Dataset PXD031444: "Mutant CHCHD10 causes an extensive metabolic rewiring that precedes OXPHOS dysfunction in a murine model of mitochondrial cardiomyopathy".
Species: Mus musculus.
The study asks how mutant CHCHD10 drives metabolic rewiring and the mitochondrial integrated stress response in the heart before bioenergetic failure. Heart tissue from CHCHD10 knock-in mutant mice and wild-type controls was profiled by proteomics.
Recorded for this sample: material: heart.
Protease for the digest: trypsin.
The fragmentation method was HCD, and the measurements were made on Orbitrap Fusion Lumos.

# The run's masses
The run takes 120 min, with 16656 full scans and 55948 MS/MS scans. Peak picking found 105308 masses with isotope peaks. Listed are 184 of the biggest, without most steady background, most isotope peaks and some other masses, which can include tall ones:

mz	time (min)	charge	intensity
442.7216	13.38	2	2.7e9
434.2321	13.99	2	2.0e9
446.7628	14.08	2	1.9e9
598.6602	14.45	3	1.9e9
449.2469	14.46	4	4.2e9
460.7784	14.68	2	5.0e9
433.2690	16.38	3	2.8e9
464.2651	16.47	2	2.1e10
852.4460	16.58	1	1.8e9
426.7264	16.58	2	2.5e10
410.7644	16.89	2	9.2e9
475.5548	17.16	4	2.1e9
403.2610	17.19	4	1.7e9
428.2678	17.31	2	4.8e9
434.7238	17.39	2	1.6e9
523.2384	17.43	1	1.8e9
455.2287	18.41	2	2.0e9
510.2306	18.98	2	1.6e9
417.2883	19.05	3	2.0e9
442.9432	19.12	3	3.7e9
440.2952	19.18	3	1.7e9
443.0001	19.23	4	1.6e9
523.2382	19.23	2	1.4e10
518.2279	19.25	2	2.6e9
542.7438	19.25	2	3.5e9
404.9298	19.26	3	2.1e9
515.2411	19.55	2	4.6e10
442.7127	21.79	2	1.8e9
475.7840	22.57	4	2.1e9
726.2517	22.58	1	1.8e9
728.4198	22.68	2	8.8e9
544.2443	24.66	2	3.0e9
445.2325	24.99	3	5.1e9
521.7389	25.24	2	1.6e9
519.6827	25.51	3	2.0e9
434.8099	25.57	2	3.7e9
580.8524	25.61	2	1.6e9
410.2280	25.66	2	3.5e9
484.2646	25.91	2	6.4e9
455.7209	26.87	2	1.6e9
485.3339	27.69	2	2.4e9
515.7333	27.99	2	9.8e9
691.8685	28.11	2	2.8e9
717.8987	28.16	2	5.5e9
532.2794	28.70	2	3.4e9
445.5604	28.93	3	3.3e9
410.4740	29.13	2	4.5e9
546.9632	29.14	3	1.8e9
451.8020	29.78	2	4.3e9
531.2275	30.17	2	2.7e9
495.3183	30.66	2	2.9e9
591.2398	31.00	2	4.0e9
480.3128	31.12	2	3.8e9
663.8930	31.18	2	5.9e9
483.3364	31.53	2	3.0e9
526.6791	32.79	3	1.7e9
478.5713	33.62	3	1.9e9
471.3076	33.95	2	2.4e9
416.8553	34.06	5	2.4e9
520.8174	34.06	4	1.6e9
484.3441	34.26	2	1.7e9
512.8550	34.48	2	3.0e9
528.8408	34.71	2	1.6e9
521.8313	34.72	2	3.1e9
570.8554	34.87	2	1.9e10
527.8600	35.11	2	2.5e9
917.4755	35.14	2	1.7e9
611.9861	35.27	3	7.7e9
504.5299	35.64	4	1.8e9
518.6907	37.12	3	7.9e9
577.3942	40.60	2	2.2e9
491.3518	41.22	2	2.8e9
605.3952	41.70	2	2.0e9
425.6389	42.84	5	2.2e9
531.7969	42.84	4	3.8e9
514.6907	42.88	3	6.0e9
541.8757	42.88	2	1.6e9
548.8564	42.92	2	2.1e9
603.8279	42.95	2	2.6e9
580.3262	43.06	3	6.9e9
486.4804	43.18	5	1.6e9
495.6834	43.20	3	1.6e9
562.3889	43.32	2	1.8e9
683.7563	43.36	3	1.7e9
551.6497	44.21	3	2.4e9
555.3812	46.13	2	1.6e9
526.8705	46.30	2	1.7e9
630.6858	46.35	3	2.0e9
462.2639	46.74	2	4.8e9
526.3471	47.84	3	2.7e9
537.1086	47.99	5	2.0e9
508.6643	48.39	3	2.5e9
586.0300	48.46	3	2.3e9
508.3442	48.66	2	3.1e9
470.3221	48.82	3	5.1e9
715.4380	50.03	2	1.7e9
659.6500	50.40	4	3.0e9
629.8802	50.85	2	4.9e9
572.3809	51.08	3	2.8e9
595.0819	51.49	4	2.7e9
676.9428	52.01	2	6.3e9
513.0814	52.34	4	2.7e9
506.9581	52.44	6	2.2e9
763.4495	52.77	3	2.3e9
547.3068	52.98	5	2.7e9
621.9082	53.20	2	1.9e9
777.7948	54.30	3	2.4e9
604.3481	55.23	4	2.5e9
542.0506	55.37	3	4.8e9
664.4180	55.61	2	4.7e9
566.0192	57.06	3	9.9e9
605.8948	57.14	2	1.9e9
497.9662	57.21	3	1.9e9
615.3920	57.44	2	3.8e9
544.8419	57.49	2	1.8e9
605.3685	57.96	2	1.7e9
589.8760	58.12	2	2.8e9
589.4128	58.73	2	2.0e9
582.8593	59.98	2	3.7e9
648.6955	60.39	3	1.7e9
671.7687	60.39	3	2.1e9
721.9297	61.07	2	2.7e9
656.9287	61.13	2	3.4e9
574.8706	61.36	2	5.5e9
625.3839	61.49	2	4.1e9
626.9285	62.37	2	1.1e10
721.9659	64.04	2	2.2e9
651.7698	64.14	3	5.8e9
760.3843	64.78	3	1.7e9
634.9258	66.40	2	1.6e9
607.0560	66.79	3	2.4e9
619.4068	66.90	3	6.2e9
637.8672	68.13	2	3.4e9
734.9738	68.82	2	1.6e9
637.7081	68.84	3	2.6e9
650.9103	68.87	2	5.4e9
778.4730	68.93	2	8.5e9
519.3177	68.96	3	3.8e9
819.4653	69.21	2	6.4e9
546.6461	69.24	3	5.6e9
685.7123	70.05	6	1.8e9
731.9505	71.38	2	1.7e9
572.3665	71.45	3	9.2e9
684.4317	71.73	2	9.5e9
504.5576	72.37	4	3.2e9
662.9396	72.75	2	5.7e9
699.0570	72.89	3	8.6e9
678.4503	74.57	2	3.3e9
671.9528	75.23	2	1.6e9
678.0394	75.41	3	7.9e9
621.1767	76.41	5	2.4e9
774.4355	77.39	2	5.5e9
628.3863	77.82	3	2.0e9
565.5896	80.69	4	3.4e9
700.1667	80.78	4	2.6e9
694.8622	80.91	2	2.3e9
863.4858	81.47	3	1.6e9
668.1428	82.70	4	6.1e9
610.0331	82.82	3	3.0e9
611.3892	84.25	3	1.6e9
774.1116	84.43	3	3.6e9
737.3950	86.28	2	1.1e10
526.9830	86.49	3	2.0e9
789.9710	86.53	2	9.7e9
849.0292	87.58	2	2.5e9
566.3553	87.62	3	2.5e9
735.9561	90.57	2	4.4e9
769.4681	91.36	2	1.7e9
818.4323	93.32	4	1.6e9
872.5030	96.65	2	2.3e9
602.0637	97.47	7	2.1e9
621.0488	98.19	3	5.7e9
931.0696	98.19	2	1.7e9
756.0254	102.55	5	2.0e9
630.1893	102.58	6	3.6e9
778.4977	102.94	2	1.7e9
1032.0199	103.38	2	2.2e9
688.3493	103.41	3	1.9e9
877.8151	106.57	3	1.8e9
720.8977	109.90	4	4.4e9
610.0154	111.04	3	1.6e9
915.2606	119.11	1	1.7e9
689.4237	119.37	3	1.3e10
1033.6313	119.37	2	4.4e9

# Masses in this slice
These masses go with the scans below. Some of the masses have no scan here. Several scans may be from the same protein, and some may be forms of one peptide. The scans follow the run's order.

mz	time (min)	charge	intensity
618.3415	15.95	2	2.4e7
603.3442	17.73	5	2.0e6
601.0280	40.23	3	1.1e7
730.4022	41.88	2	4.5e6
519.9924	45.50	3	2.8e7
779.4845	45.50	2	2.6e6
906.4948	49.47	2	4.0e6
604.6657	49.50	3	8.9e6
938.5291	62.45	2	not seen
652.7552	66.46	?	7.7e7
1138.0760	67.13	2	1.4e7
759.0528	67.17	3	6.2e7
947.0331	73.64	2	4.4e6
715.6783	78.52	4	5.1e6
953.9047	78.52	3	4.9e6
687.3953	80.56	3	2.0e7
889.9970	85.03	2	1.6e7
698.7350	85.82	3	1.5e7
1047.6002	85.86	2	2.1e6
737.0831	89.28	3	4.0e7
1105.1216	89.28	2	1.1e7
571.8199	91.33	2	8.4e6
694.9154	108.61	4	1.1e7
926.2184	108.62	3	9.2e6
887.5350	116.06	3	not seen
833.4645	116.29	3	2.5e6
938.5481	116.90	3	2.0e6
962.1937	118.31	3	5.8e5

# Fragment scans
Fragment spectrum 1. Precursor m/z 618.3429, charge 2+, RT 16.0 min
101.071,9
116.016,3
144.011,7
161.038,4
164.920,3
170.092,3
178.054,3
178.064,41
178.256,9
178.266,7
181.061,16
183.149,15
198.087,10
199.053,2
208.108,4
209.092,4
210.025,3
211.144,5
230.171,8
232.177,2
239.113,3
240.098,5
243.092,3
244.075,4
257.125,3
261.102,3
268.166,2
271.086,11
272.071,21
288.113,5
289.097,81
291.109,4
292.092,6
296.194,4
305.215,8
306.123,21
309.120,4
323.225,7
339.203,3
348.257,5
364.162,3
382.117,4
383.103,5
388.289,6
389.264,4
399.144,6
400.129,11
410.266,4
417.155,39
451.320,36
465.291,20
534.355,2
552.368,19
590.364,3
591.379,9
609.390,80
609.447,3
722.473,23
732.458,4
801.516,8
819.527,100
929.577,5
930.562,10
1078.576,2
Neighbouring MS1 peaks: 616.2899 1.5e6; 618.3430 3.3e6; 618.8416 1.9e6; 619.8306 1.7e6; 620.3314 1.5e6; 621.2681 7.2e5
ID: C[Carbamidomethyl]QQPIGTK[TMTpro]
P(correct): 99%
Source protein: Four and a half LIM domains protein 2 (Fhl2, O70433)
Fragment ions: immonium Q at 101.071 | PI-CO internal at 183.149 | PI internal at 211.144 | QQ internal at 257.125 | a2 at 261.102 | PIG internal at 268.166 | b2-H2O at 271.086 | b2-NH3 at 272.071 | b2 at 289.097 | intact tag at 305.215 | QPI internal at 339.203 | b3-H2O at 399.144 | b3-NH3 at 400.129 | y5++ at 410.266 | b3 at 417.155 | y1 at 451.320 | y6-H2O++ at 465.291 | y2-H2O at 534.355 | y2 at 552.368 | y3-H2O at 591.379 | y3 at 609.390 | y4 at 722.473 | y5-H2O at 801.516 | y5 at 819.527 | y6-H2O at 929.577 | y6-NH3 at 930.562

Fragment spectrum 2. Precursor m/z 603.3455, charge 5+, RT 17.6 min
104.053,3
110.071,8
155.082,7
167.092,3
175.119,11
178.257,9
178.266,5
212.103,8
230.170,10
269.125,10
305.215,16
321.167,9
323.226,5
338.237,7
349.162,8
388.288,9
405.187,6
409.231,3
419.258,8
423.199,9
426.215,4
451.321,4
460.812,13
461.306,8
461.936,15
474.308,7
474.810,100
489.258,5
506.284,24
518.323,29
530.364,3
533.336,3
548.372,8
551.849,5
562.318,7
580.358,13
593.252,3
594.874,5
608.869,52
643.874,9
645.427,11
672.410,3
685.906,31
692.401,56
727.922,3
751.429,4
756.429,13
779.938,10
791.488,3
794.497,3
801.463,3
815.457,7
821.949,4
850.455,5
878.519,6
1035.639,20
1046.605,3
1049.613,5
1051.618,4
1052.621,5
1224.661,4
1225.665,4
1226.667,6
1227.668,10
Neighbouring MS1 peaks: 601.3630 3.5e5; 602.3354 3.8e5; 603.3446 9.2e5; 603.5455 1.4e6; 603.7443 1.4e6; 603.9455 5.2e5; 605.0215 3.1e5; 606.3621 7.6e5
ID: [TMTpro]-GGPK[TMTpro]PGGGPGMGAPGGHPK[TMTpro]PPHR
P(correct): 99%
Source protein: Splicing factor, proline- and glutamine-rich (Sfpq, Q8VIJ6)
Fragment ions: immonium M at 104.053 | immonium H at 110.071 | GP internal at 155.082 | y1 at 175.119 | PGG internal at 212.103 | PGGG internal at 269.125 | intact tag at 305.215 | PGGH internal at 349.162 | y3 at 409.231 | b2 at 419.258 | PGGGPG internal at 423.199 | y10+++ at 461.936 | b4++ at 474.810 | y4-NH3 at 489.258 | y4 at 506.284 | y6++ at 518.323 | PK[TMTpro] internal at 530.364 | b6++ at 551.849 | b7++ at 580.358 | b8++ at 608.869 | y9++ at 643.874 | b10++ at 685.906 | y10++ at 692.401 | y11++ at 727.922 | b11++ at 751.429 | y12++ at 756.429 | b12++ at 779.938 | b13++ at 815.457 | y13++ at 821.949 | y14++ at 850.455 | PGGHPK[TMTpro] internal at 878.519 | y6 at 1035.639

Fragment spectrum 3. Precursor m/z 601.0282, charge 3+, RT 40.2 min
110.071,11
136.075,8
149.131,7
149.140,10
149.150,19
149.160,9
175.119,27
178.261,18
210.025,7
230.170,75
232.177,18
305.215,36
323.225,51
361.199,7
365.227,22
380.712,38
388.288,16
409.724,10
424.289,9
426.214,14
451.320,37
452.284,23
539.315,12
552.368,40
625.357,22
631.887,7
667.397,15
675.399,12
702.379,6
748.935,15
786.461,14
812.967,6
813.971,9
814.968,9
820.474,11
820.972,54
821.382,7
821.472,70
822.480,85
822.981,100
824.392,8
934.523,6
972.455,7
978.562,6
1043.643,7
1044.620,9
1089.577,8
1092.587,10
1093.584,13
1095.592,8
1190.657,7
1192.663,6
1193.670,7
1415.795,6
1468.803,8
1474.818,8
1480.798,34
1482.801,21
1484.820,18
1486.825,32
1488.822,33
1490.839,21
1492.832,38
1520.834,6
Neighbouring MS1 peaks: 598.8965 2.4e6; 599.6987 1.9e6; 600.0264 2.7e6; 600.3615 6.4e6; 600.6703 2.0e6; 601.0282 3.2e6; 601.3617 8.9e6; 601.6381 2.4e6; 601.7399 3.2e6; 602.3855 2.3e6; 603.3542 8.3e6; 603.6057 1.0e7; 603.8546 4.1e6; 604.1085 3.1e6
ID: [TMTpro]-FSYK[TMTpro]DTK[TMTpro]
P(correct): 90%
Source protein: LIM domain only 7 (Lmo7, A0AAQ4VMW3)
Fragment ions: immonium Y at 136.075 | intact tag at 305.215 | a1 at 424.289 | y1 at 451.320 | b1 at 452.284 | b2 at 539.315 | y2 at 552.368 | b5++ at 625.357 | y5++ at 631.887 | y3 at 667.397 | y6++ at 675.399 | b3 at 702.379

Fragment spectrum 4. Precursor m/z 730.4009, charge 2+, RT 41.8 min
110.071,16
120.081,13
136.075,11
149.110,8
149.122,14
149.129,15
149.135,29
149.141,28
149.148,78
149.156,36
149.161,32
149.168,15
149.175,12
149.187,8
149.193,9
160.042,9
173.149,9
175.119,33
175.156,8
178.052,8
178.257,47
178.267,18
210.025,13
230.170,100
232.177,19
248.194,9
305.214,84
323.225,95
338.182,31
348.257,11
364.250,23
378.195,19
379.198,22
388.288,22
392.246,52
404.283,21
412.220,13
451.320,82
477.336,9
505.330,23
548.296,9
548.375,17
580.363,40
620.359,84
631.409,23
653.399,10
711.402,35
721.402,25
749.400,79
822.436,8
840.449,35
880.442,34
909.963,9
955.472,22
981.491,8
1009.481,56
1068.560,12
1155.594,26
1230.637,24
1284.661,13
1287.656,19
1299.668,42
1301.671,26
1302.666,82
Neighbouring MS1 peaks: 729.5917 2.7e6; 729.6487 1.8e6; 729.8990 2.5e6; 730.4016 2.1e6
ID: [TMTpro]-SLDEMEK[TMTpro]
P(correct): 99%
Source protein: Splicing factor, proline- and glutamine-rich (Sfpq, Q8VIJ6)
Fragment ions: intact tag at 305.214 | a1 at 364.250 | b1 at 392.246 | y1 at 451.320 | a2 at 477.336 | b2 at 505.330 | y2 at 580.363 | b3 at 620.359 | y3 at 711.402 | p-H2O++ at 721.402 | b4 at 749.400 | y4-H2O at 822.436 | y4 at 840.449 | b5 at 880.442 | y5 at 955.472 | a6 at 981.491 | b6 at 1009.481 | y6 at 1068.560

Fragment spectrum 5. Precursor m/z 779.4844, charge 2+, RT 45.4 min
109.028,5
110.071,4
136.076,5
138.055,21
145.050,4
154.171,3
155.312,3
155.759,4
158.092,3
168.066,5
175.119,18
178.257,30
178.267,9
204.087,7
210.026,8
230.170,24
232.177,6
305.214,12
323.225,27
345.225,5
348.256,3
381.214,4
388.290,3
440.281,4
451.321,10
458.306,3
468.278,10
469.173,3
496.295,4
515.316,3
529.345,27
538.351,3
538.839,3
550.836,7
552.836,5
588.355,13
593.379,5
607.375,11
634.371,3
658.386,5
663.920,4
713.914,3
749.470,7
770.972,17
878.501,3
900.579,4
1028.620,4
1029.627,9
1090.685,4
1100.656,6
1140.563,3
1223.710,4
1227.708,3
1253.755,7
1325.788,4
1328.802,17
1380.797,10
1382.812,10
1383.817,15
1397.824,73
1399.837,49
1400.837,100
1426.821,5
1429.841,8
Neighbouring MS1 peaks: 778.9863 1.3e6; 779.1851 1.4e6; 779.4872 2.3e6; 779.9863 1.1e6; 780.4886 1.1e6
ID: [TMTpro]-YK[TMTpro]EALLGR
P(correct): 99%
Source protein: Rho GDP-dissociation inhibitor 1 (Arhgdia, Q99PT1)
Fragment ions: immonium Y at 136.076 | y1-NH3 at 158.092 | y1 at 175.119 | intact tag at 305.214 | y3 at 345.225 | a1 at 440.281 | y4 at 458.306 | b1 at 468.278 | y5 at 529.345 | b4++ at 550.836 | b5++ at 607.375 | y6 at 658.386 | b6++ at 663.920 | p-NH3++ at 770.972 | b2 at 900.579 | b3 at 1029.627 | y7 at 1090.685 | b4 at 1100.656

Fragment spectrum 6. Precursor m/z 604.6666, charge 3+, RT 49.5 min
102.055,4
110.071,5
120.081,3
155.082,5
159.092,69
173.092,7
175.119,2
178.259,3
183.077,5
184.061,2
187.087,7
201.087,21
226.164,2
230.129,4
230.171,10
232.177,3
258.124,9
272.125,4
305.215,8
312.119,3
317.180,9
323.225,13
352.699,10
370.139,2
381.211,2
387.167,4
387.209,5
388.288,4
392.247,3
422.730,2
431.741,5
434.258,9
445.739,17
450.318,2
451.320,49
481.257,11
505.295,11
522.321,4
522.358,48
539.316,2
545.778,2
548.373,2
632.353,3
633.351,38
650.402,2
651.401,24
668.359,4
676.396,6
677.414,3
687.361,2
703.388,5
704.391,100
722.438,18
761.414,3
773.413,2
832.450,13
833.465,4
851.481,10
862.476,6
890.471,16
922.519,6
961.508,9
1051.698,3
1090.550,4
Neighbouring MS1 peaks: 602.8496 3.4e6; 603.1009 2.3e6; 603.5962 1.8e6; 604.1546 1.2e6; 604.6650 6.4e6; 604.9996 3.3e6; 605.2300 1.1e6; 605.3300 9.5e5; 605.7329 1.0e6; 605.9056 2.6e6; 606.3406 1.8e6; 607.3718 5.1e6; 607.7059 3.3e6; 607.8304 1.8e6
ID: [TMTpro]-EAQAWAEAEAK[TMTpro]
P(correct): 99%
Source protein: LIM domain only 7 (Lmo7, A0AAQ4VMW3)
Fragment ions: immonium E at 102.055 | immonium W at 159.092 | AE-CO internal at 173.092 | AE-H2O internal at 183.077 | AE internal at 201.087 | y1++ at 226.164 | AW-CO internal at 230.129 | AW internal at 258.124 | AEA internal at 272.125 | intact tag at 305.215 | WAE internal at 387.167 | b1 at 434.258 | y1 at 451.320 | b2 at 505.295 | y2 at 522.358 | b3 at 633.351 | y3 at 651.401 | a4 at 676.396 | b4-NH3 at 687.361 | b4 at 704.391 | y4 at 722.438 | y5-H2O at 833.465 | y5 at 851.481 | a5 at 862.476 | b5 at 890.471 | y6 at 922.519 | b6 at 961.508 | b7 at 1090.550

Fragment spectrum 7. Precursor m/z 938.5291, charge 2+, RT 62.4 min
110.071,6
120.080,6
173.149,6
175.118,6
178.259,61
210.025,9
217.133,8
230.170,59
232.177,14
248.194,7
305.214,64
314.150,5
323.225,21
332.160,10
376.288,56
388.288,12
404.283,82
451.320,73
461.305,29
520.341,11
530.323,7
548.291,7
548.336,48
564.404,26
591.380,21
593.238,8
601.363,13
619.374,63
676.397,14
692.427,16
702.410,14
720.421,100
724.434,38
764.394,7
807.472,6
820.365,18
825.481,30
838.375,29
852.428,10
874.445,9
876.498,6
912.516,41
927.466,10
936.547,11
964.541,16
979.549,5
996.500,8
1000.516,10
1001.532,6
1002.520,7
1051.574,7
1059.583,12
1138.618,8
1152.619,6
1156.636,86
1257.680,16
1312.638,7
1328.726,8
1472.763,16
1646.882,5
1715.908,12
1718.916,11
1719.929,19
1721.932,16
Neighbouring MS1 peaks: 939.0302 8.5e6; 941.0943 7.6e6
ID: [TMTpro]-VGSATPFSTC[Carbamidomethyl]LK[TMTpro]
P(correct): 99%
Source protein: Alpha-sarcoglycan (Sgca, P82350)
Fragment ions: immonium F at 120.080 | intact tag at 305.214 | PFS-H2O internal at 314.150 | PFS internal at 332.160 | a1 at 376.288 | b1 at 404.283 | y1 at 451.320 | b2 at 461.305 | a3 at 520.341 | b3-H2O at 530.323 | b3 at 548.336 | y2 at 564.404 | a4 at 591.380 | PFSTC[Carbamidomethyl] internal at 593.238 | b4-H2O at 601.363 | b4 at 619.374 | a5 at 692.427 | b5-H2O at 702.410 | b5 at 720.421 | y3 at 724.434 | y4-H2O at 807.472 | y4 at 825.481 | y5 at 912.516 | a7 at 936.547 | b7 at 964.541 | b8 at 1051.574 | y6 at 1059.583 | y7-H2O at 1138.618 | b9 at 1152.619 | y7 at 1156.636 | y8 at 1257.680 | y9 at 1328.726 | y11 at 1472.763

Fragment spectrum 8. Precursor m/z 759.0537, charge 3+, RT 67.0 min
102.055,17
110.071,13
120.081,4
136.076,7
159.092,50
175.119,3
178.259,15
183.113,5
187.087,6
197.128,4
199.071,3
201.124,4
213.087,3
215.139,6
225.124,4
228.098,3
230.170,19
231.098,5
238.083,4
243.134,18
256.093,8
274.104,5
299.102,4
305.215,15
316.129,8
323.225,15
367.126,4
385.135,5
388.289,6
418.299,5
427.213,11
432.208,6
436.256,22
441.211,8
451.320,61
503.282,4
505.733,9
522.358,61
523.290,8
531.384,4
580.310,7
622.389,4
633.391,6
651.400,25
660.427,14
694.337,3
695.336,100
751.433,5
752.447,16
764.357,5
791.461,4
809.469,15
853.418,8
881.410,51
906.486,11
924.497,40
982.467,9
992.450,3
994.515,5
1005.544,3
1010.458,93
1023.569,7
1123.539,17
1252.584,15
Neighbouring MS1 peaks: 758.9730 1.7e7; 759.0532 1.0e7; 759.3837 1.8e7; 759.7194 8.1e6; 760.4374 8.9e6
ID: [TMTpro]-MSGDWELEVN[Deamidated]GTEAK[TMTpro]
P(correct): 99%
Source protein: Complement component 1 Q subcomponent-binding protein, mitochondrial (C1qbp, O35658)
Fragment ions: immonium E at 102.055 | immonium W at 159.092 | TE-H2O internal at 213.087 | EL-CO internal at 215.139 | EL-H2O internal at 225.124 | TE internal at 231.098 | EL internal at 243.134 | N[Deamidated]GT-H2O internal at 256.093 | N[Deamidated]GT internal at 274.104 | intact tag at 305.215 | WE internal at 316.129 | b1 at 436.256 | y1 at 451.320 | y7-H2O++ at 503.282 | y2 at 522.358 | b2 at 523.290 | b3 at 580.310 | y3-H2O at 633.391 | y3 at 651.400 | b4 at 695.336 | y4 at 752.447 | y5-H2O at 791.461 | y5 at 809.469 | a5 at 853.418 | b5 at 881.410 | y6-H2O at 906.486 | y6 at 924.497 | a6 at 982.467 | b6-H2O at 992.450 | b6 at 1010.458 | y7 at 1023.569 | b7 at 1123.539 | b8 at 1252.584

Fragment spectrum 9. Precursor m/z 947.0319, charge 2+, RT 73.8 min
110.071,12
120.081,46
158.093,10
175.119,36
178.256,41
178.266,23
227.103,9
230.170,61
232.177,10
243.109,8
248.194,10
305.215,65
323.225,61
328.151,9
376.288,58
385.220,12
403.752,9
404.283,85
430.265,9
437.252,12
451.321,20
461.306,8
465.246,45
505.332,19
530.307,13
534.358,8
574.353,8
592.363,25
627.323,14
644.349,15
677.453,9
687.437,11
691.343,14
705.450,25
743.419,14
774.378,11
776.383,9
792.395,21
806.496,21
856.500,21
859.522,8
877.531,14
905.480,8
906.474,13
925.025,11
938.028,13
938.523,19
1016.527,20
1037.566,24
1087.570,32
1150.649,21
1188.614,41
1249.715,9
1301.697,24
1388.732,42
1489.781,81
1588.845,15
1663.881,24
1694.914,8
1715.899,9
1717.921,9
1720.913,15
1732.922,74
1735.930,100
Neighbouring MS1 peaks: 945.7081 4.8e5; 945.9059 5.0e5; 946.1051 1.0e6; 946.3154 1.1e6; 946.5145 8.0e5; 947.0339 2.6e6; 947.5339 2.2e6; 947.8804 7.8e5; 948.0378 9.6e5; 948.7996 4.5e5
ID: [TMTpro]-VTSLTAC[Carbamidomethyl]LVNQNLR
P(correct): 99%
Source protein: Thy-1 membrane glycoprotein (Thy1, P01831)
Fragment ions: y1-NH3 at 158.093 | y1 at 175.119 | NQ internal at 243.109 | intact tag at 305.215 | a1 at 376.288 | y3-NH3 at 385.220 | b1 at 404.283 | b2 at 505.332 | y4 at 530.307 | b3-H2O at 574.353 | b3 at 592.363 | y5-NH3 at 627.323 | y5 at 644.349 | a4 at 677.453 | b4-H2O at 687.437 | b4 at 705.450 | y6 at 743.419 | b5 at 806.496 | y7 at 856.500 | b6-H2O at 859.522 | b6 at 877.531 | p-H2O++ at 938.028 | p-NH3++ at 938.523 | y8 at 1016.527 | b7 at 1037.566 | y9 at 1087.570 | b8 at 1150.649 | y10 at 1188.614 | b9 at 1249.715 | y11 at 1301.697 | y12 at 1388.732 | y13 at 1489.781 | b12-NH3 at 1588.845

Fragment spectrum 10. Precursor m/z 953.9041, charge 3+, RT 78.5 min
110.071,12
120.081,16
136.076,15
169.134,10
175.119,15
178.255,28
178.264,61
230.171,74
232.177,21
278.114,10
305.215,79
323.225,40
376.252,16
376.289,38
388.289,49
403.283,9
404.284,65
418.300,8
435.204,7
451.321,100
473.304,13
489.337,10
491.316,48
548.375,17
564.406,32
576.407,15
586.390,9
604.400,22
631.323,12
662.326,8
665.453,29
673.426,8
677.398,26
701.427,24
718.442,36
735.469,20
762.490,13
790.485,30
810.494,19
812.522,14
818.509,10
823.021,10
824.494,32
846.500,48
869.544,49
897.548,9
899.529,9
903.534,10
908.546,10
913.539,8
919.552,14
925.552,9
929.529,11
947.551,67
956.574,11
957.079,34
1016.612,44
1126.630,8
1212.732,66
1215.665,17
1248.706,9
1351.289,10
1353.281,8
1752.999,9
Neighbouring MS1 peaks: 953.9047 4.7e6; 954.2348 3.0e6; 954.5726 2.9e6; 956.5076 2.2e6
ID: [TMTpro]-VSINQTPGNK[TMTpro]PVFGFTIK[TMTpro]
P(correct): 99%
Source protein: LIM domain only 7 (Lmo7, A0AAQ4VMW3)
Fragment ions: immonium F at 120.081 | intact tag at 305.215 | a1 at 376.289 | b1 at 404.284 | y1 at 451.321 | b2-H2O at 473.304 | b2 at 491.316 | y2 at 564.406 | a3 at 576.407 | b3-H2O at 586.390 | b3 at 604.400 | y3 at 665.453 | PGNK[TMTpro] internal at 701.427 | b4 at 718.442 | y4 at 812.522 | a5 at 818.509 | y9++ at 823.021 | b10++ at 824.494 | b5 at 846.500 | y5 at 869.544 | PGNK[TMTpro]PV internal at 897.548 | b12-H2O++ at 913.539 | a6 at 919.552 | b6 at 947.551 | y12++ at 957.079 | y6 at 1016.612 | y8 at 1212.732 | b9 at 1215.665

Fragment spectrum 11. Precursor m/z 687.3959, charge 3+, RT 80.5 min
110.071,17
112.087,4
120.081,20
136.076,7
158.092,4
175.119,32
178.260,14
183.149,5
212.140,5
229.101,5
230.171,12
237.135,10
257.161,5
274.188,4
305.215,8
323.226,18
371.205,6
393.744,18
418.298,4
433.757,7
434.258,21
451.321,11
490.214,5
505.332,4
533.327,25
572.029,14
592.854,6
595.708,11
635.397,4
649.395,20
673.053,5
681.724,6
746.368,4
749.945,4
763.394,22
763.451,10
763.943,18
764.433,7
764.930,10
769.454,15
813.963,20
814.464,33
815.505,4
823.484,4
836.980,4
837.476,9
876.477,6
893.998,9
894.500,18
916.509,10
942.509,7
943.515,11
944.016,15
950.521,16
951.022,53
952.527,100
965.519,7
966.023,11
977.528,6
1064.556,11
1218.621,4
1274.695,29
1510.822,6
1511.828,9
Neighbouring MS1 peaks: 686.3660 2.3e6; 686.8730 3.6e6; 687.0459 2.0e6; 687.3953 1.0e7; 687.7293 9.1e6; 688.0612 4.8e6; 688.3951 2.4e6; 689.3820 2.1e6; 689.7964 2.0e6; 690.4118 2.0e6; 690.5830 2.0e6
ID: [TMTpro]-EVPRPLSTLPMFNVR
P(correct): 99%
Source protein: Alpha-sarcoglycan (Sgca, P82350)
Fragment ions: immonium R-NH3 at 112.087 | immonium F at 120.081 | y1-NH3 at 158.092 | y1 at 175.119 | PM internal at 229.101 | y2-NH3 at 257.161 | y2 at 274.188 | intact tag at 305.215 | y3-NH3 at 371.205 | b4++ at 393.744 | b5-NH3++ at 433.757 | b1 at 434.258 | PMFN internal at 490.214 | a2 at 505.332 | b2 at 533.327 | b8++ at 592.854 | b9++ at 649.395 | p-NH3+++ at 681.724 | y6-NH3 at 746.368 | y6 at 763.394 | y13++ at 764.433 | y13++ 13C at 764.930 | b4-NH3 at 769.454 | y14++ at 813.963 | y14++ 13C at 814.464 | b12++ at 836.980 | y7 at 876.477 | b13++ at 893.998 | b13++ 13C at 894.500 | y8 at 977.528 | y9 at 1064.556 | y11 at 1274.695 | y13-NH3 at 1510.822 | y13-NH3 13C at 1511.828

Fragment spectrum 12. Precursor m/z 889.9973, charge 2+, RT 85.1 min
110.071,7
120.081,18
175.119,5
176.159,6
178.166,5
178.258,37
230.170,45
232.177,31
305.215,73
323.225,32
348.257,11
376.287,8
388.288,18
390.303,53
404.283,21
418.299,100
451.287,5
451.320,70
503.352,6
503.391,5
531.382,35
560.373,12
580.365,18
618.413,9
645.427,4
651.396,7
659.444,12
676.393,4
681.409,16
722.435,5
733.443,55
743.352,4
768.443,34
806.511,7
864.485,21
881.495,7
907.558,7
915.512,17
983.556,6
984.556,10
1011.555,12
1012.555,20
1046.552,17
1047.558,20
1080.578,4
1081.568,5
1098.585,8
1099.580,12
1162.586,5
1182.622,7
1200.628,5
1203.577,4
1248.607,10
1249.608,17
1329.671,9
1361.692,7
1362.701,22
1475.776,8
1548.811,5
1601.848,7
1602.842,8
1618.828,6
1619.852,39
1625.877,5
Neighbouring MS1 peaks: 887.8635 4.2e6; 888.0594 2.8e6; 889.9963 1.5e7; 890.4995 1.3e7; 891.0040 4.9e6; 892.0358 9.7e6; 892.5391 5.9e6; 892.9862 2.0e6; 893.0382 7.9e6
ID: [TMTpro]-ILSDMFSTEK[TMTpro]
P(correct): 99%
Source protein: Carboxylesterase 1C (Ces1c, P23953)
Fragment ions: immonium F at 120.081 | intact tag at 305.215 | a1 at 390.303 | b1 at 418.299 | y1 at 451.320 | a2 at 503.391 | b2 at 531.382 | y2 at 580.365 | b3 at 618.413 | y3 at 681.409 | b4 at 733.443 | y4 at 768.443 | b5 at 864.485 | y5 at 915.512 | a6 at 983.556 | b6 at 1011.555 | y6 at 1046.552 | y6 13C at 1047.558 | b7-H2O at 1080.578 | b7 at 1098.585 | y8 at 1248.607 | y9 at 1361.692

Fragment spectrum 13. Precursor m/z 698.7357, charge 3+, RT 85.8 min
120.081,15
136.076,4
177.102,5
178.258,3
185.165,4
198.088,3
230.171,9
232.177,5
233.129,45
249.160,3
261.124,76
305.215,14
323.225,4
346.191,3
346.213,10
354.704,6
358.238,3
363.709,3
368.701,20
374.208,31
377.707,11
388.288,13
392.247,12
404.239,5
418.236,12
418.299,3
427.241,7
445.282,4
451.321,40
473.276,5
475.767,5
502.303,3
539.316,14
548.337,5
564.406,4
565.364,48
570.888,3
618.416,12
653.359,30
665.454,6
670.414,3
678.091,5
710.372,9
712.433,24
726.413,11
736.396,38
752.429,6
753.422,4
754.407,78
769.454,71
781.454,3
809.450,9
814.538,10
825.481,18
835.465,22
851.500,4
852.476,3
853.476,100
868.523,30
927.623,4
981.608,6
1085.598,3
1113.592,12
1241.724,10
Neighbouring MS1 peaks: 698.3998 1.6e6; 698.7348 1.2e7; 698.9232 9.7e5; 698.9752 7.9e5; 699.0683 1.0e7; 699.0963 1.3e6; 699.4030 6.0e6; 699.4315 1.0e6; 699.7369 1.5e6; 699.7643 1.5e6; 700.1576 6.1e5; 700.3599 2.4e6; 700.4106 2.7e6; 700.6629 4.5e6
ID: [TMTpro]-SFNTVPYIVGFNK[TMTpro]
P(correct): 99%
Source protein: Carboxylesterase 1C (Ces1c, P23953)
Fragment ions: immonium F at 120.081 | immonium Y at 136.076 | PY-CO internal at 233.129 | PY internal at 261.124 | intact tag at 305.215 | PYI internal at 374.208 | b1 at 392.247 | y1 at 451.321 | VPYI internal at 473.276 | b2 at 539.316 | y2-NH3 at 548.337 | y2 at 565.364 | b3 at 653.359 | y3 at 712.433 | a4 at 726.413 | b4-H2O at 736.396 | y4-NH3 at 752.429 | b4 at 754.407 | y4 at 769.454 | a5 at 825.481 | b5-H2O at 835.465 | y5-NH3 at 851.500 | b5 at 853.476 | y5 at 868.523 | y6 at 981.608 | a7 at 1085.598 | b7 at 1113.592 | y8 at 1241.724

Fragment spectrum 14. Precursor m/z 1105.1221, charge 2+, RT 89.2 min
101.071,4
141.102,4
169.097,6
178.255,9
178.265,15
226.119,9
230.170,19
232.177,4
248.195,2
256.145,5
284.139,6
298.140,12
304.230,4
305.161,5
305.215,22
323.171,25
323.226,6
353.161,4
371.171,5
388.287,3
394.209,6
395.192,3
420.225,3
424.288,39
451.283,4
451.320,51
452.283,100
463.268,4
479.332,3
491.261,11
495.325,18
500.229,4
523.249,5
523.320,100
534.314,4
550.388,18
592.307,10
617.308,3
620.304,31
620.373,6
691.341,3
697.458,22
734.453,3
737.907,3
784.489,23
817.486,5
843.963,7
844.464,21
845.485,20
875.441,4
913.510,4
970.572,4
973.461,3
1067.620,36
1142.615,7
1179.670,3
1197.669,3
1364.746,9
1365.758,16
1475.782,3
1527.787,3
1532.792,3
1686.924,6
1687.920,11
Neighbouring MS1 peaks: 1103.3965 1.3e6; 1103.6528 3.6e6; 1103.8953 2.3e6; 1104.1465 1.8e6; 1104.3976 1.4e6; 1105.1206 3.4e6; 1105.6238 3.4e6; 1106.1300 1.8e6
ID: [TMTpro]-FAPPQPAEPWSFVK[TMTpro]
P(correct): 99%
Source protein: Carboxylesterase 1C (Ces1c, P23953) (or a close relative)
Fragment ions: immonium Q at 101.071 | AP-CO internal at 141.102 | AP internal at 169.097 | PQ internal at 226.119 | PW-CO internal at 256.145 | PW internal at 284.139 | PAE internal at 298.140 | intact tag at 305.215 | PPQ internal at 323.171 | PWS-H2O internal at 353.161 | PWS internal at 371.171 | APPQ internal at 394.209 | PAEP internal at 395.192 | PPQP internal at 420.225 | a1 at 424.288 | y1 at 451.320 | b1 at 452.283 | PPQPA internal at 491.261 | a2 at 495.325 | PQPAE internal at 523.249 | b2 at 523.320 | y2 at 550.388 | PWSFV internal at 617.308 | PPQPAE internal at 620.304 | b3 at 620.373 | y3 at 697.458 | y10-H2O++ at 737.907 | y4 at 784.489 | a5 at 817.486 | y12++ at 843.963 | b5 at 845.485 | y5 at 970.572 | y6 at 1067.620 | b8 at 1142.615 | y9 at 1364.746 | y10-NH3 at 1475.782 | y12 at 1686.924

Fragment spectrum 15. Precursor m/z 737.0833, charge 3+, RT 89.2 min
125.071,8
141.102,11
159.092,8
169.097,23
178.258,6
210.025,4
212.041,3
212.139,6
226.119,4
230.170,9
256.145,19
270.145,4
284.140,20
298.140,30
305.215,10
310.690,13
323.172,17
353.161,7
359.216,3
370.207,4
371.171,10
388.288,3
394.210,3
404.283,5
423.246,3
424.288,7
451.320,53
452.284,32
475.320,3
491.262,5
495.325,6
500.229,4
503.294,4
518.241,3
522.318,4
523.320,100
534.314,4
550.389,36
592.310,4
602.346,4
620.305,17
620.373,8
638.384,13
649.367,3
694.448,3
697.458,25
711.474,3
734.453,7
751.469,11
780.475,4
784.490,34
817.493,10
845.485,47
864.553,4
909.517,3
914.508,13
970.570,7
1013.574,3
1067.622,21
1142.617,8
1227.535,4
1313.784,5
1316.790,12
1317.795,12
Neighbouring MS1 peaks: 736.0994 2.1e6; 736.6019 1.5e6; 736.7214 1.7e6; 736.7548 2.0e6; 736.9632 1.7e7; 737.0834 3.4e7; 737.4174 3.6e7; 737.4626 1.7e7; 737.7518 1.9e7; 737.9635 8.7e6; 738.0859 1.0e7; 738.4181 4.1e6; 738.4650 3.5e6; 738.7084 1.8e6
Same neutral mass as scan 14, at another charge and at about the same time. Recurring here: that scan's b5, b8, y1, y2, y3, y4, y5 and y6.
ID: [TMTpro]-FAPPQPAEPWSFVK[TMTpro]
P(correct): 99%
Source protein: Carboxylesterase 1C (Ces1c, P23953) (or a close relative)
Fragment ions: AP-CO internal at 141.102 | immonium W at 159.092 | AP internal at 169.097 | PQ internal at 226.119 | PW-CO internal at 256.145 | PW internal at 284.140 | PAE internal at 298.140 | intact tag at 305.215 | PPQ internal at 323.172 | PWS-H2O internal at 353.161 | PWS internal at 371.171 | APPQ internal at 394.210 | a1 at 424.288 | y1 at 451.320 | b1 at 452.284 | PPQPA internal at 491.262 | a2 at 495.325 | PWSF internal at 518.241 | b2 at 523.320 | y6++ at 534.314 | y2 at 550.389 | PPQPAE internal at 620.305 | b3 at 620.373 | y3 at 697.458 | y4 at 784.490 | a5 at 817.493 | b5 at 845.485 | y5 at 970.570 | b7 at 1013.574 | y6 at 1067.622 | b8 at 1142.617

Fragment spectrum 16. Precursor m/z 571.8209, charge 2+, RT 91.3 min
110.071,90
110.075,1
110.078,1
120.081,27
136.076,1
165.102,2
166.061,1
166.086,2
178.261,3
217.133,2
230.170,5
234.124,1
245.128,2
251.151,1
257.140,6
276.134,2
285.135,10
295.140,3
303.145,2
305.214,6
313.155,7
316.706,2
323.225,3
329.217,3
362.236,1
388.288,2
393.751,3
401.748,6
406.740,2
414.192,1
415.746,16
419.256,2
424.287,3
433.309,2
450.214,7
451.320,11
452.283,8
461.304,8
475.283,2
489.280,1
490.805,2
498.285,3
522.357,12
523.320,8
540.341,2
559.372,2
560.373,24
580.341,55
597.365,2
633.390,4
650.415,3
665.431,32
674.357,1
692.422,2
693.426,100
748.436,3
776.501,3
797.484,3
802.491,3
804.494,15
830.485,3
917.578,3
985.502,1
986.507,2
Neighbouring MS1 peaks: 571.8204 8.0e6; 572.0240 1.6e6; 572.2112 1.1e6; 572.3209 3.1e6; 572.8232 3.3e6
ID: no confident match
Seems to contain ions of: [TMTpro]-GVVPFIFQAK[TMTpro] [z=3] - y1 at 451.320 | b2 at 461.304 | y2 at 522.357 | b3 at 560.373 | y3 at 650.415 | y4 at 797.484 | b5 at 804.494 | b6 at 917.578

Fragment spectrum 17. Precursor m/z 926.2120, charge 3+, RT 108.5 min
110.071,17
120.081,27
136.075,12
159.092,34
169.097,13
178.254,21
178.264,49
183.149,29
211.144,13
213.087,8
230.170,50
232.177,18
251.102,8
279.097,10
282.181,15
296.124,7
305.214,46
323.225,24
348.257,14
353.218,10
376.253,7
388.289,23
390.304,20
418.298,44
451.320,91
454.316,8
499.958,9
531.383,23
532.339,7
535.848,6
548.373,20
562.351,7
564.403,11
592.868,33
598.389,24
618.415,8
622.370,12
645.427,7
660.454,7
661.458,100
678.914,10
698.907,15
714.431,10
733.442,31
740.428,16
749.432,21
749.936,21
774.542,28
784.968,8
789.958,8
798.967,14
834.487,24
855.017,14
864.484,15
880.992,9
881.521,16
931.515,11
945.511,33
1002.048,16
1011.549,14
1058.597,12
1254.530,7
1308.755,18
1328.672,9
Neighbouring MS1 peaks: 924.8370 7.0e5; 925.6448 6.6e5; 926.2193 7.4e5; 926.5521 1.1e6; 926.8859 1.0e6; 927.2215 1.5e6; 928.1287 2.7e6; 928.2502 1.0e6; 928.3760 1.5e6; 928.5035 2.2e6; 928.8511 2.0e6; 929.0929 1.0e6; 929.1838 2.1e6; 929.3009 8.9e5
Relative to scan 12, this peptide measures about 997.63 Da heavier. The peaks in common include scan 12's b1, b2, b3, b4, b5, b6 and y1.
ID: [TMTpro]-ILSDMFSTEK[TMTpro]EILPLK[TMTpro]
P(correct): 90%
Source protein: Carboxylesterase 1C (Ces1c, P23953)
Fragment ions: immonium F at 120.081 | intact tag at 305.214 | a1 at 390.304 | b1 at 418.298 | y1 at 451.320 | b2 at 531.383 | y2 at 564.403 | b3 at 618.415 | y3 at 661.458 | b4 at 733.442 | y4 at 774.542 | b5 at 864.484 | b10++ at 880.992 | b11++ at 945.511 | b12++ at 1002.048 | b6 at 1011.549 | b13++ at 1058.597 | b9 at 1328.672

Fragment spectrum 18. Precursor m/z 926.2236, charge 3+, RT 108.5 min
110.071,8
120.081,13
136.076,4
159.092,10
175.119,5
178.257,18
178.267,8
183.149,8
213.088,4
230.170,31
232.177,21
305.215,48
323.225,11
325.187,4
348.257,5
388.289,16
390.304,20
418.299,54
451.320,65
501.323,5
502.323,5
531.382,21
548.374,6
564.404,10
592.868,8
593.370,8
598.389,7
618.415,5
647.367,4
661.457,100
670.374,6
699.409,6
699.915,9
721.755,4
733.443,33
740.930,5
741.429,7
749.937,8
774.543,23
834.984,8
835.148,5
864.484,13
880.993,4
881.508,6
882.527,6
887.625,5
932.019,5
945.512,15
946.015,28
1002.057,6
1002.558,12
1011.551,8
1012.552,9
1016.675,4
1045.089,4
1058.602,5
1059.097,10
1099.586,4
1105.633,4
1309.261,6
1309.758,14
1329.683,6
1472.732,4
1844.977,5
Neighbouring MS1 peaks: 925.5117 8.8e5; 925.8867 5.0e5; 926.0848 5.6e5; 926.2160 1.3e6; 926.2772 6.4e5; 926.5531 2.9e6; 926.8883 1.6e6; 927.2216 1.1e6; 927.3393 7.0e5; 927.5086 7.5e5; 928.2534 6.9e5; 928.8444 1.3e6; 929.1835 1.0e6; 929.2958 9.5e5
Same precursor as scan 17 and at about the same time. Shared peaks include scan 17's b10++, b11++, b12++, b13++, y1, y2, y3 and y4.
ID: [TMTpro]-ILSDMFSTEK[TMTpro]EILPLK[TMTpro]
P(correct): 90%
Source protein: Carboxylesterase 1C (Ces1c, P23953)
Fragment ions: immonium F at 120.081 | intact tag at 305.215 | a1 at 390.304 | b1 at 418.299 | y1 at 451.320 | b2 at 531.382 | y2 at 564.404 | b3 at 618.415 | y3 at 661.457 | b4 at 733.443 | y4 at 774.543 | b5 at 864.484 | b10++ at 880.993 | y5 at 887.625 | b11++ at 945.512 | b11++ 13C at 946.015 | b12++ at 1002.057 | b12++ 13C at 1002.558 | b6 at 1011.551 | b6 13C at 1012.552 | y6 at 1016.675 | b13++ at 1058.602 | b13++ 13C at 1059.097

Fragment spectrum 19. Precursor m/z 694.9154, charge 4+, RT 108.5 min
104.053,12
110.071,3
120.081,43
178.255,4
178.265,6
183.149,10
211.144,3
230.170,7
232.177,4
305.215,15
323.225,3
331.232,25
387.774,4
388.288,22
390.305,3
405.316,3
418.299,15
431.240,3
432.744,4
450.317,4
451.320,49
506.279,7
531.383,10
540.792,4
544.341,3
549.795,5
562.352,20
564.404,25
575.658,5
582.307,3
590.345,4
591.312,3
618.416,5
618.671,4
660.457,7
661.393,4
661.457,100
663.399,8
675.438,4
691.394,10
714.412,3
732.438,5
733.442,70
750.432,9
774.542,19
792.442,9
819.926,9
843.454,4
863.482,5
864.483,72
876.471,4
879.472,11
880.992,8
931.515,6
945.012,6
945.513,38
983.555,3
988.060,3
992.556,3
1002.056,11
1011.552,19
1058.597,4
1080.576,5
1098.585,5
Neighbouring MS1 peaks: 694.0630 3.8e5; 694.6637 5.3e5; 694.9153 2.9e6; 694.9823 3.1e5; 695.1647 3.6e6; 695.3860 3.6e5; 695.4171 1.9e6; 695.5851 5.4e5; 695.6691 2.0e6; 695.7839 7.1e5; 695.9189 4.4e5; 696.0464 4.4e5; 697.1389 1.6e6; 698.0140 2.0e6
The same neutral mass as scan 18, in a different charge state and at about the same time. The peaks in common include scan 18's b10++, b11++, b12++, b13++, y1, y2, y3 and y4.
ID: [TMTpro]-ILSDMFSTEK[TMTpro]EILPLK[TMTpro]
P(correct): 99%
Source protein: Carboxylesterase 1C (Ces1c, P23953)
Fragment ions: immonium M at 104.053 | immonium F at 120.081 | LP-CO internal at 183.149 | LP internal at 211.144 | intact tag at 305.215 | y3++ at 331.232 | y4++ at 387.774 | a1 at 390.305 | b1 at 418.299 | y1 at 451.320 | b2 at 531.383 | EK[TMTpro]-H2O internal at 544.341 | EK[TMTpro] internal at 562.352 | y2 at 564.404 | b3 at 618.416 | y3 at 661.457 | TEK[TMTpro] internal at 663.399 | K[TMTpro]EI internal at 675.438 | EK[TMTpro]E internal at 691.394 | b4 at 733.442 | STEK[TMTpro] internal at 750.432 | y4 at 774.542 | TEK[TMTpro]E internal at 792.442 | b5 at 864.483 | b10++ at 880.992 | b11++ at 945.513 | a6 at 983.555 | b12++ at 1002.056 | b6 at 1011.552 | b13++ at 1058.597 | b7-H2O at 1080.576 | b7 at 1098.585

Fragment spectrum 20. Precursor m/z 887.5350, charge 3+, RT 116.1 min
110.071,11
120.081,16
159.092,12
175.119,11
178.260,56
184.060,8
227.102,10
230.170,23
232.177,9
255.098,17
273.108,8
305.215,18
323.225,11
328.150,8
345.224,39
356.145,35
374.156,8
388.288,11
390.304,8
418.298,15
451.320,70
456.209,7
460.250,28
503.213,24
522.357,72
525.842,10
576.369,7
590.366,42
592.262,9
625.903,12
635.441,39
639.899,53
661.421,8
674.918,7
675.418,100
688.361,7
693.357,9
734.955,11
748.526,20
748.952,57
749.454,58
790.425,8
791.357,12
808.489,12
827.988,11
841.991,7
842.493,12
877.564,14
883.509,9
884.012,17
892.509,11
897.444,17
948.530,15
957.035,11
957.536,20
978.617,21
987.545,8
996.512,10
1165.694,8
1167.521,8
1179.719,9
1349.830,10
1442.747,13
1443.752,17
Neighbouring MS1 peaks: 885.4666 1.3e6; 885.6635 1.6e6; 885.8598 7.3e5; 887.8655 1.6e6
ID: [TMTpro]-LK[TMTpro]AEEVAFWTELLAK[TMTpro]
P(correct): 99%
Source protein: Carboxylesterase 1C (Ces1c, P23953)
Fragment ions: immonium F at 120.081 | immonium W at 159.092 | intact tag at 305.215 | a1 at 390.304 | b1 at 418.298 | y1 at 451.320 | y2 at 522.357 | b4++ at 525.842 | b5++ at 590.366 | y3 at 635.441 | b6++ at 639.899 | b7++ at 675.418 | y4 at 748.526 | b8++ at 748.952 | b8++ 13C at 749.454 | b9++ at 841.991 | b9++ 13C at 842.493 | y5 at 877.564 | b10-H2O++ at 883.509 | b10-H2O++ 13C at 884.012 | b10++ at 892.509 | b11-NH3++ at 948.530 | b11++ at 957.035 | b11++ 13C at 957.536 | y6 at 978.617 | b5 at 1179.719 | b7 at 1349.830

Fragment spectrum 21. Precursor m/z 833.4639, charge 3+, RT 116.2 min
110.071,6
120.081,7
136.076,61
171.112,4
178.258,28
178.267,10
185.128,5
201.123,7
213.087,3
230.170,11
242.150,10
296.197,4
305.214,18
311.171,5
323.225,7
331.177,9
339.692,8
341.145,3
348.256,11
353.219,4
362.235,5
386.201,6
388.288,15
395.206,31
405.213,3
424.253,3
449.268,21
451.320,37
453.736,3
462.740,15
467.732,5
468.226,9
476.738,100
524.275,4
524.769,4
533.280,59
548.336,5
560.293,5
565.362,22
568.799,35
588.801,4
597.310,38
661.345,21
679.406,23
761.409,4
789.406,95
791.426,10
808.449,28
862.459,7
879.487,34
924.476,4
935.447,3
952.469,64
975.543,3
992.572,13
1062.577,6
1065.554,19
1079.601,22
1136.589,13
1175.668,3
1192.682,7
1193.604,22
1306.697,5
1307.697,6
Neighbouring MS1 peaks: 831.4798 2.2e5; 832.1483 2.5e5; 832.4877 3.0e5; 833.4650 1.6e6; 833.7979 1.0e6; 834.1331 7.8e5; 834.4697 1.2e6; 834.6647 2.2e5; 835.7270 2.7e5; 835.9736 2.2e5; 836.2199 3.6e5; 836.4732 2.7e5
ID: [TMTpro]-GSPDQYLAGLLSLAENNK[TMTpro]
P(correct): 99%
Source protein: Deoxyribonuclease TATDN1 (Tatdn1, Q6P8M1)
Fragment ions: immonium Y at 136.076 | GL internal at 171.112 | LA internal at 185.128 | LS internal at 201.123 | PD internal at 213.087 | LAG internal at 242.150 | intact tag at 305.214 | PDQ internal at 341.145 | b1 at 362.235 | QYL internal at 405.213 | b2 at 449.268 | y1 at 451.320 | y2-NH3 at 548.336 | y2 at 565.362 | b4 at 661.345 | y3 at 679.406 | a5 at 761.409 | b5 at 789.406 | y4-NH3 at 791.426 | y4 at 808.449 | y5-NH3 at 862.459 | y5 at 879.487 | a6 at 924.476 | b6-NH3 at 935.447 | b6 at 952.469 | y6-NH3 at 975.543 | y6 at 992.572 | y7-NH3 at 1062.577 | b7 at 1065.554 | y7 at 1079.601 | b8 at 1136.589 | y8-NH3 at 1175.668 | y8 at 1192.682 | b9 at 1193.604 | b10 at 1306.697 | b10 13C at 1307.697

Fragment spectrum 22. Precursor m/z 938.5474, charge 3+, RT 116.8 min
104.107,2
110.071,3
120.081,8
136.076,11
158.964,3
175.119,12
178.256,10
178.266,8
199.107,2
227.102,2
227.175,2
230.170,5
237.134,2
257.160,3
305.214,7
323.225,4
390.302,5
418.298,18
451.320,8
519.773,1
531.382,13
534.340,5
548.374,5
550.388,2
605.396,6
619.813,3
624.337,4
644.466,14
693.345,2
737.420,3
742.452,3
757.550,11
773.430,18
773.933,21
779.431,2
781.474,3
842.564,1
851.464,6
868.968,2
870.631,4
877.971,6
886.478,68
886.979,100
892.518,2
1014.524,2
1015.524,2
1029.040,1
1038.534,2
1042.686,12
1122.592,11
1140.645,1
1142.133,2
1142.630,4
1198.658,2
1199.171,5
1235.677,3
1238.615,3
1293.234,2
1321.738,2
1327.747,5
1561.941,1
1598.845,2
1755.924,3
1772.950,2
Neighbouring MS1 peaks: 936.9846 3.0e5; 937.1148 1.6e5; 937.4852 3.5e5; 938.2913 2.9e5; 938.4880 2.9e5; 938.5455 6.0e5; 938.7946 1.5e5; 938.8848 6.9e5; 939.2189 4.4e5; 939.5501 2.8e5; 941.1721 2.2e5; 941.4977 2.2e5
ID: [TMTpro]-LLLLIGDPEGPRLPYQAEFLVR
P(correct): 99%
Source protein: Alpha-sarcoglycan (Sgca, P82350)
Fragment ions: immonium F at 120.081 | immonium Y at 136.076 | y1 at 175.119 | PE-CO internal at 199.107 | PE internal at 227.102 | LL internal at 227.175 | y2-NH3 at 257.160 | intact tag at 305.214 | a1 at 390.302 | b1 at 418.298 | b2 at 531.382 | y4 at 534.340 | b3 at 644.466 | b4 at 757.550 | y13++ at 773.430 | y13++ 13C at 773.933 | b12-NH3++ at 781.474 | b5 at 870.631 | y15-NH3++ at 877.971 | y15++ at 886.478 | y15++ 13C at 886.979 | y18++ at 1029.040 | b7 at 1042.686 | y9 at 1122.592 | b18++ at 1140.645 | y20++ at 1142.133 | y20++ 13C at 1142.630 | y10 at 1235.677

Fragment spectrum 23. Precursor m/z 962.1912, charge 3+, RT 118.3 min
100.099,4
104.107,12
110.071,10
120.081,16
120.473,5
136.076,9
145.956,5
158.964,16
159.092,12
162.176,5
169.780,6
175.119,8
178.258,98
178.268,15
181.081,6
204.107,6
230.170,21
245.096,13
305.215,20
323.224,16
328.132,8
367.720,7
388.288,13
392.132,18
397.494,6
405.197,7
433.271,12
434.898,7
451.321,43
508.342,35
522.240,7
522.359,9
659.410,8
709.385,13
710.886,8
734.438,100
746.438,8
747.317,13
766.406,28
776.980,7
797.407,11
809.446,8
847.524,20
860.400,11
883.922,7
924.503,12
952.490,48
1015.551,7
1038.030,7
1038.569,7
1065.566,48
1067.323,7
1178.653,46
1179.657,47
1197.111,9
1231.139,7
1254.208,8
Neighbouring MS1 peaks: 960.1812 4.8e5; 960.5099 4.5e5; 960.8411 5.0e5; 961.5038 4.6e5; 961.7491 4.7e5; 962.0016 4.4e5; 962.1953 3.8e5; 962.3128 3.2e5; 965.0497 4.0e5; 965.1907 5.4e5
ID: [TMTpro]-QEFGWIIPM[Oxidation]M[Oxidation]LQNLLPEGK[TMTpro]
P(correct): 99%
Source protein: Carboxylesterase 1C (Ces1c, P23953)
Fragment ions: immonium F at 120.081 | immonium W at 159.092 | PM[Oxidation] internal at 245.096 | intact tag at 305.215 | y4++ at 367.720 | PM[Oxidation]M[Oxidation] internal at 392.132 | b1 at 433.271 | y1 at 451.321 | y2 at 508.342 | b3 at 709.385 | y4 at 734.438 | PM[Oxidation]M[Oxidation]LQN internal at 747.317 | b4 at 766.406 | y5 at 847.524 | b5 at 952.490 | b6 at 1065.566 | b7 at 1178.653 | b7 13C at 1179.657

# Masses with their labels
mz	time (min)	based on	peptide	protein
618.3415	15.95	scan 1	C[Carbamidomethyl]QQPIGTK[TMTpro]	Fhl2
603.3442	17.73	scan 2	[TMTpro]-GGPK[TMTpro]PGGGPGMGAPGGHPK[TMTpro]PPHR	Sfpq
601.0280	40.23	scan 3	[TMTpro]-FSYK[TMTpro]DTK[TMTpro]	Lmo7
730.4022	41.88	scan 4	[TMTpro]-SLDEMEK[TMTpro]	Sfpq
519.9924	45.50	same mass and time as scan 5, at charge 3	[TMTpro]-YK[TMTpro]EALLGR	Arhgdia
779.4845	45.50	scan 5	[TMTpro]-YK[TMTpro]EALLGR	Arhgdia
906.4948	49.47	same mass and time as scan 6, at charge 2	[TMTpro]-EAQAWAEAEAK[TMTpro]	Lmo7
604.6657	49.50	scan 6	[TMTpro]-EAQAWAEAEAK[TMTpro]	Lmo7
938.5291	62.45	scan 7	[TMTpro]-VGSATPFSTC[Carbamidomethyl]LK[TMTpro]	Sgca
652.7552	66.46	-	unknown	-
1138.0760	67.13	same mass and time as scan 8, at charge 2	[TMTpro]-MSGDWELEVN[Deamidated]GTEAK[TMTpro]	C1qbp
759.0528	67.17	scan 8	[TMTpro]-MSGDWELEVN[Deamidated]GTEAK[TMTpro]	C1qbp
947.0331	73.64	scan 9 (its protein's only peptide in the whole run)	[TMTpro]-VTSLTAC[Carbamidomethyl]LVNQNLR	Thy1 (rests on one peptide)
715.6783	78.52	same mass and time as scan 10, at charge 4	[TMTpro]-VSINQTPGNK[TMTpro]PVFGFTIK[TMTpro]	Lmo7
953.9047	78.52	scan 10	[TMTpro]-VSINQTPGNK[TMTpro]PVFGFTIK[TMTpro]	Lmo7
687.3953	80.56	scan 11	[TMTpro]-EVPRPLSTLPMFNVR	Sgca
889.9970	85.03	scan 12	[TMTpro]-ILSDMFSTEK[TMTpro]	Ces1c
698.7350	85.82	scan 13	[TMTpro]-SFNTVPYIVGFNK[TMTpro]	Ces1c
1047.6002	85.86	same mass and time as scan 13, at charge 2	[TMTpro]-SFNTVPYIVGFNK[TMTpro]	Ces1c
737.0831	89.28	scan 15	[TMTpro]-FAPPQPAEPWSFVK[TMTpro]	Ces1c (or a close relative)
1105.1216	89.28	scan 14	[TMTpro]-FAPPQPAEPWSFVK[TMTpro]	Ces1c (or a close relative)
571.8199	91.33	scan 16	unknown	-
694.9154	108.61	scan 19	[TMTpro]-ILSDMFSTEK[TMTpro]EILPLK[TMTpro]	Ces1c
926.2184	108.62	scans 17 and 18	[TMTpro]-ILSDMFSTEK[TMTpro]EILPLK[TMTpro]	Ces1c
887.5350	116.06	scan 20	[TMTpro]-LK[TMTpro]AEEVAFWTELLAK[TMTpro]	Ces1c
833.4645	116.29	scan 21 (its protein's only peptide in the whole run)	[TMTpro]-GSPDQYLAGLLSLAENNK[TMTpro]	Tatdn1 (rests on one peptide)
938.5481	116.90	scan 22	[TMTpro]-LLLLIGDPEGPRLPYQAEFLVR	Sgca
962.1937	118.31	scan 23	[TMTpro]-QEFGWIIPM[Oxidation]M[Oxidation]LQNLLPEGK[TMTpro]	Ces1c

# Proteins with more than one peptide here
- Scans 2 and 4: 2 peptides of Splicing factor, proline- and glutamine-rich (Sfpq, Q8VIJ6). These scans cover residues 206-228 and 488-494 of its 699 residues.
- Scans 3, 6 and 10: 3 peptides of LIM domain only 7 (Lmo7, A0AAQ4VMW3). These scans cover residues 1037-1054, 1090-1096 and 1370-1380 of its 1713 residues.
- Scans 7, 11 and 22: 3 peptides of Alpha-sarcoglycan (Sgca, P82350). These scans cover residues 120-141, 200-211 and 352-366 of its 387 residues.
- Scans 12, 13, 14, 15, 17, 18, 19, 20 and 23: 6 peptides of Carboxylesterase 1C (Ces1c, P23953). These scans cover residues 65-78, 96-111, 328-359 and 526-540 of its 554 residues. 1 of the peptides could also come from a close relative.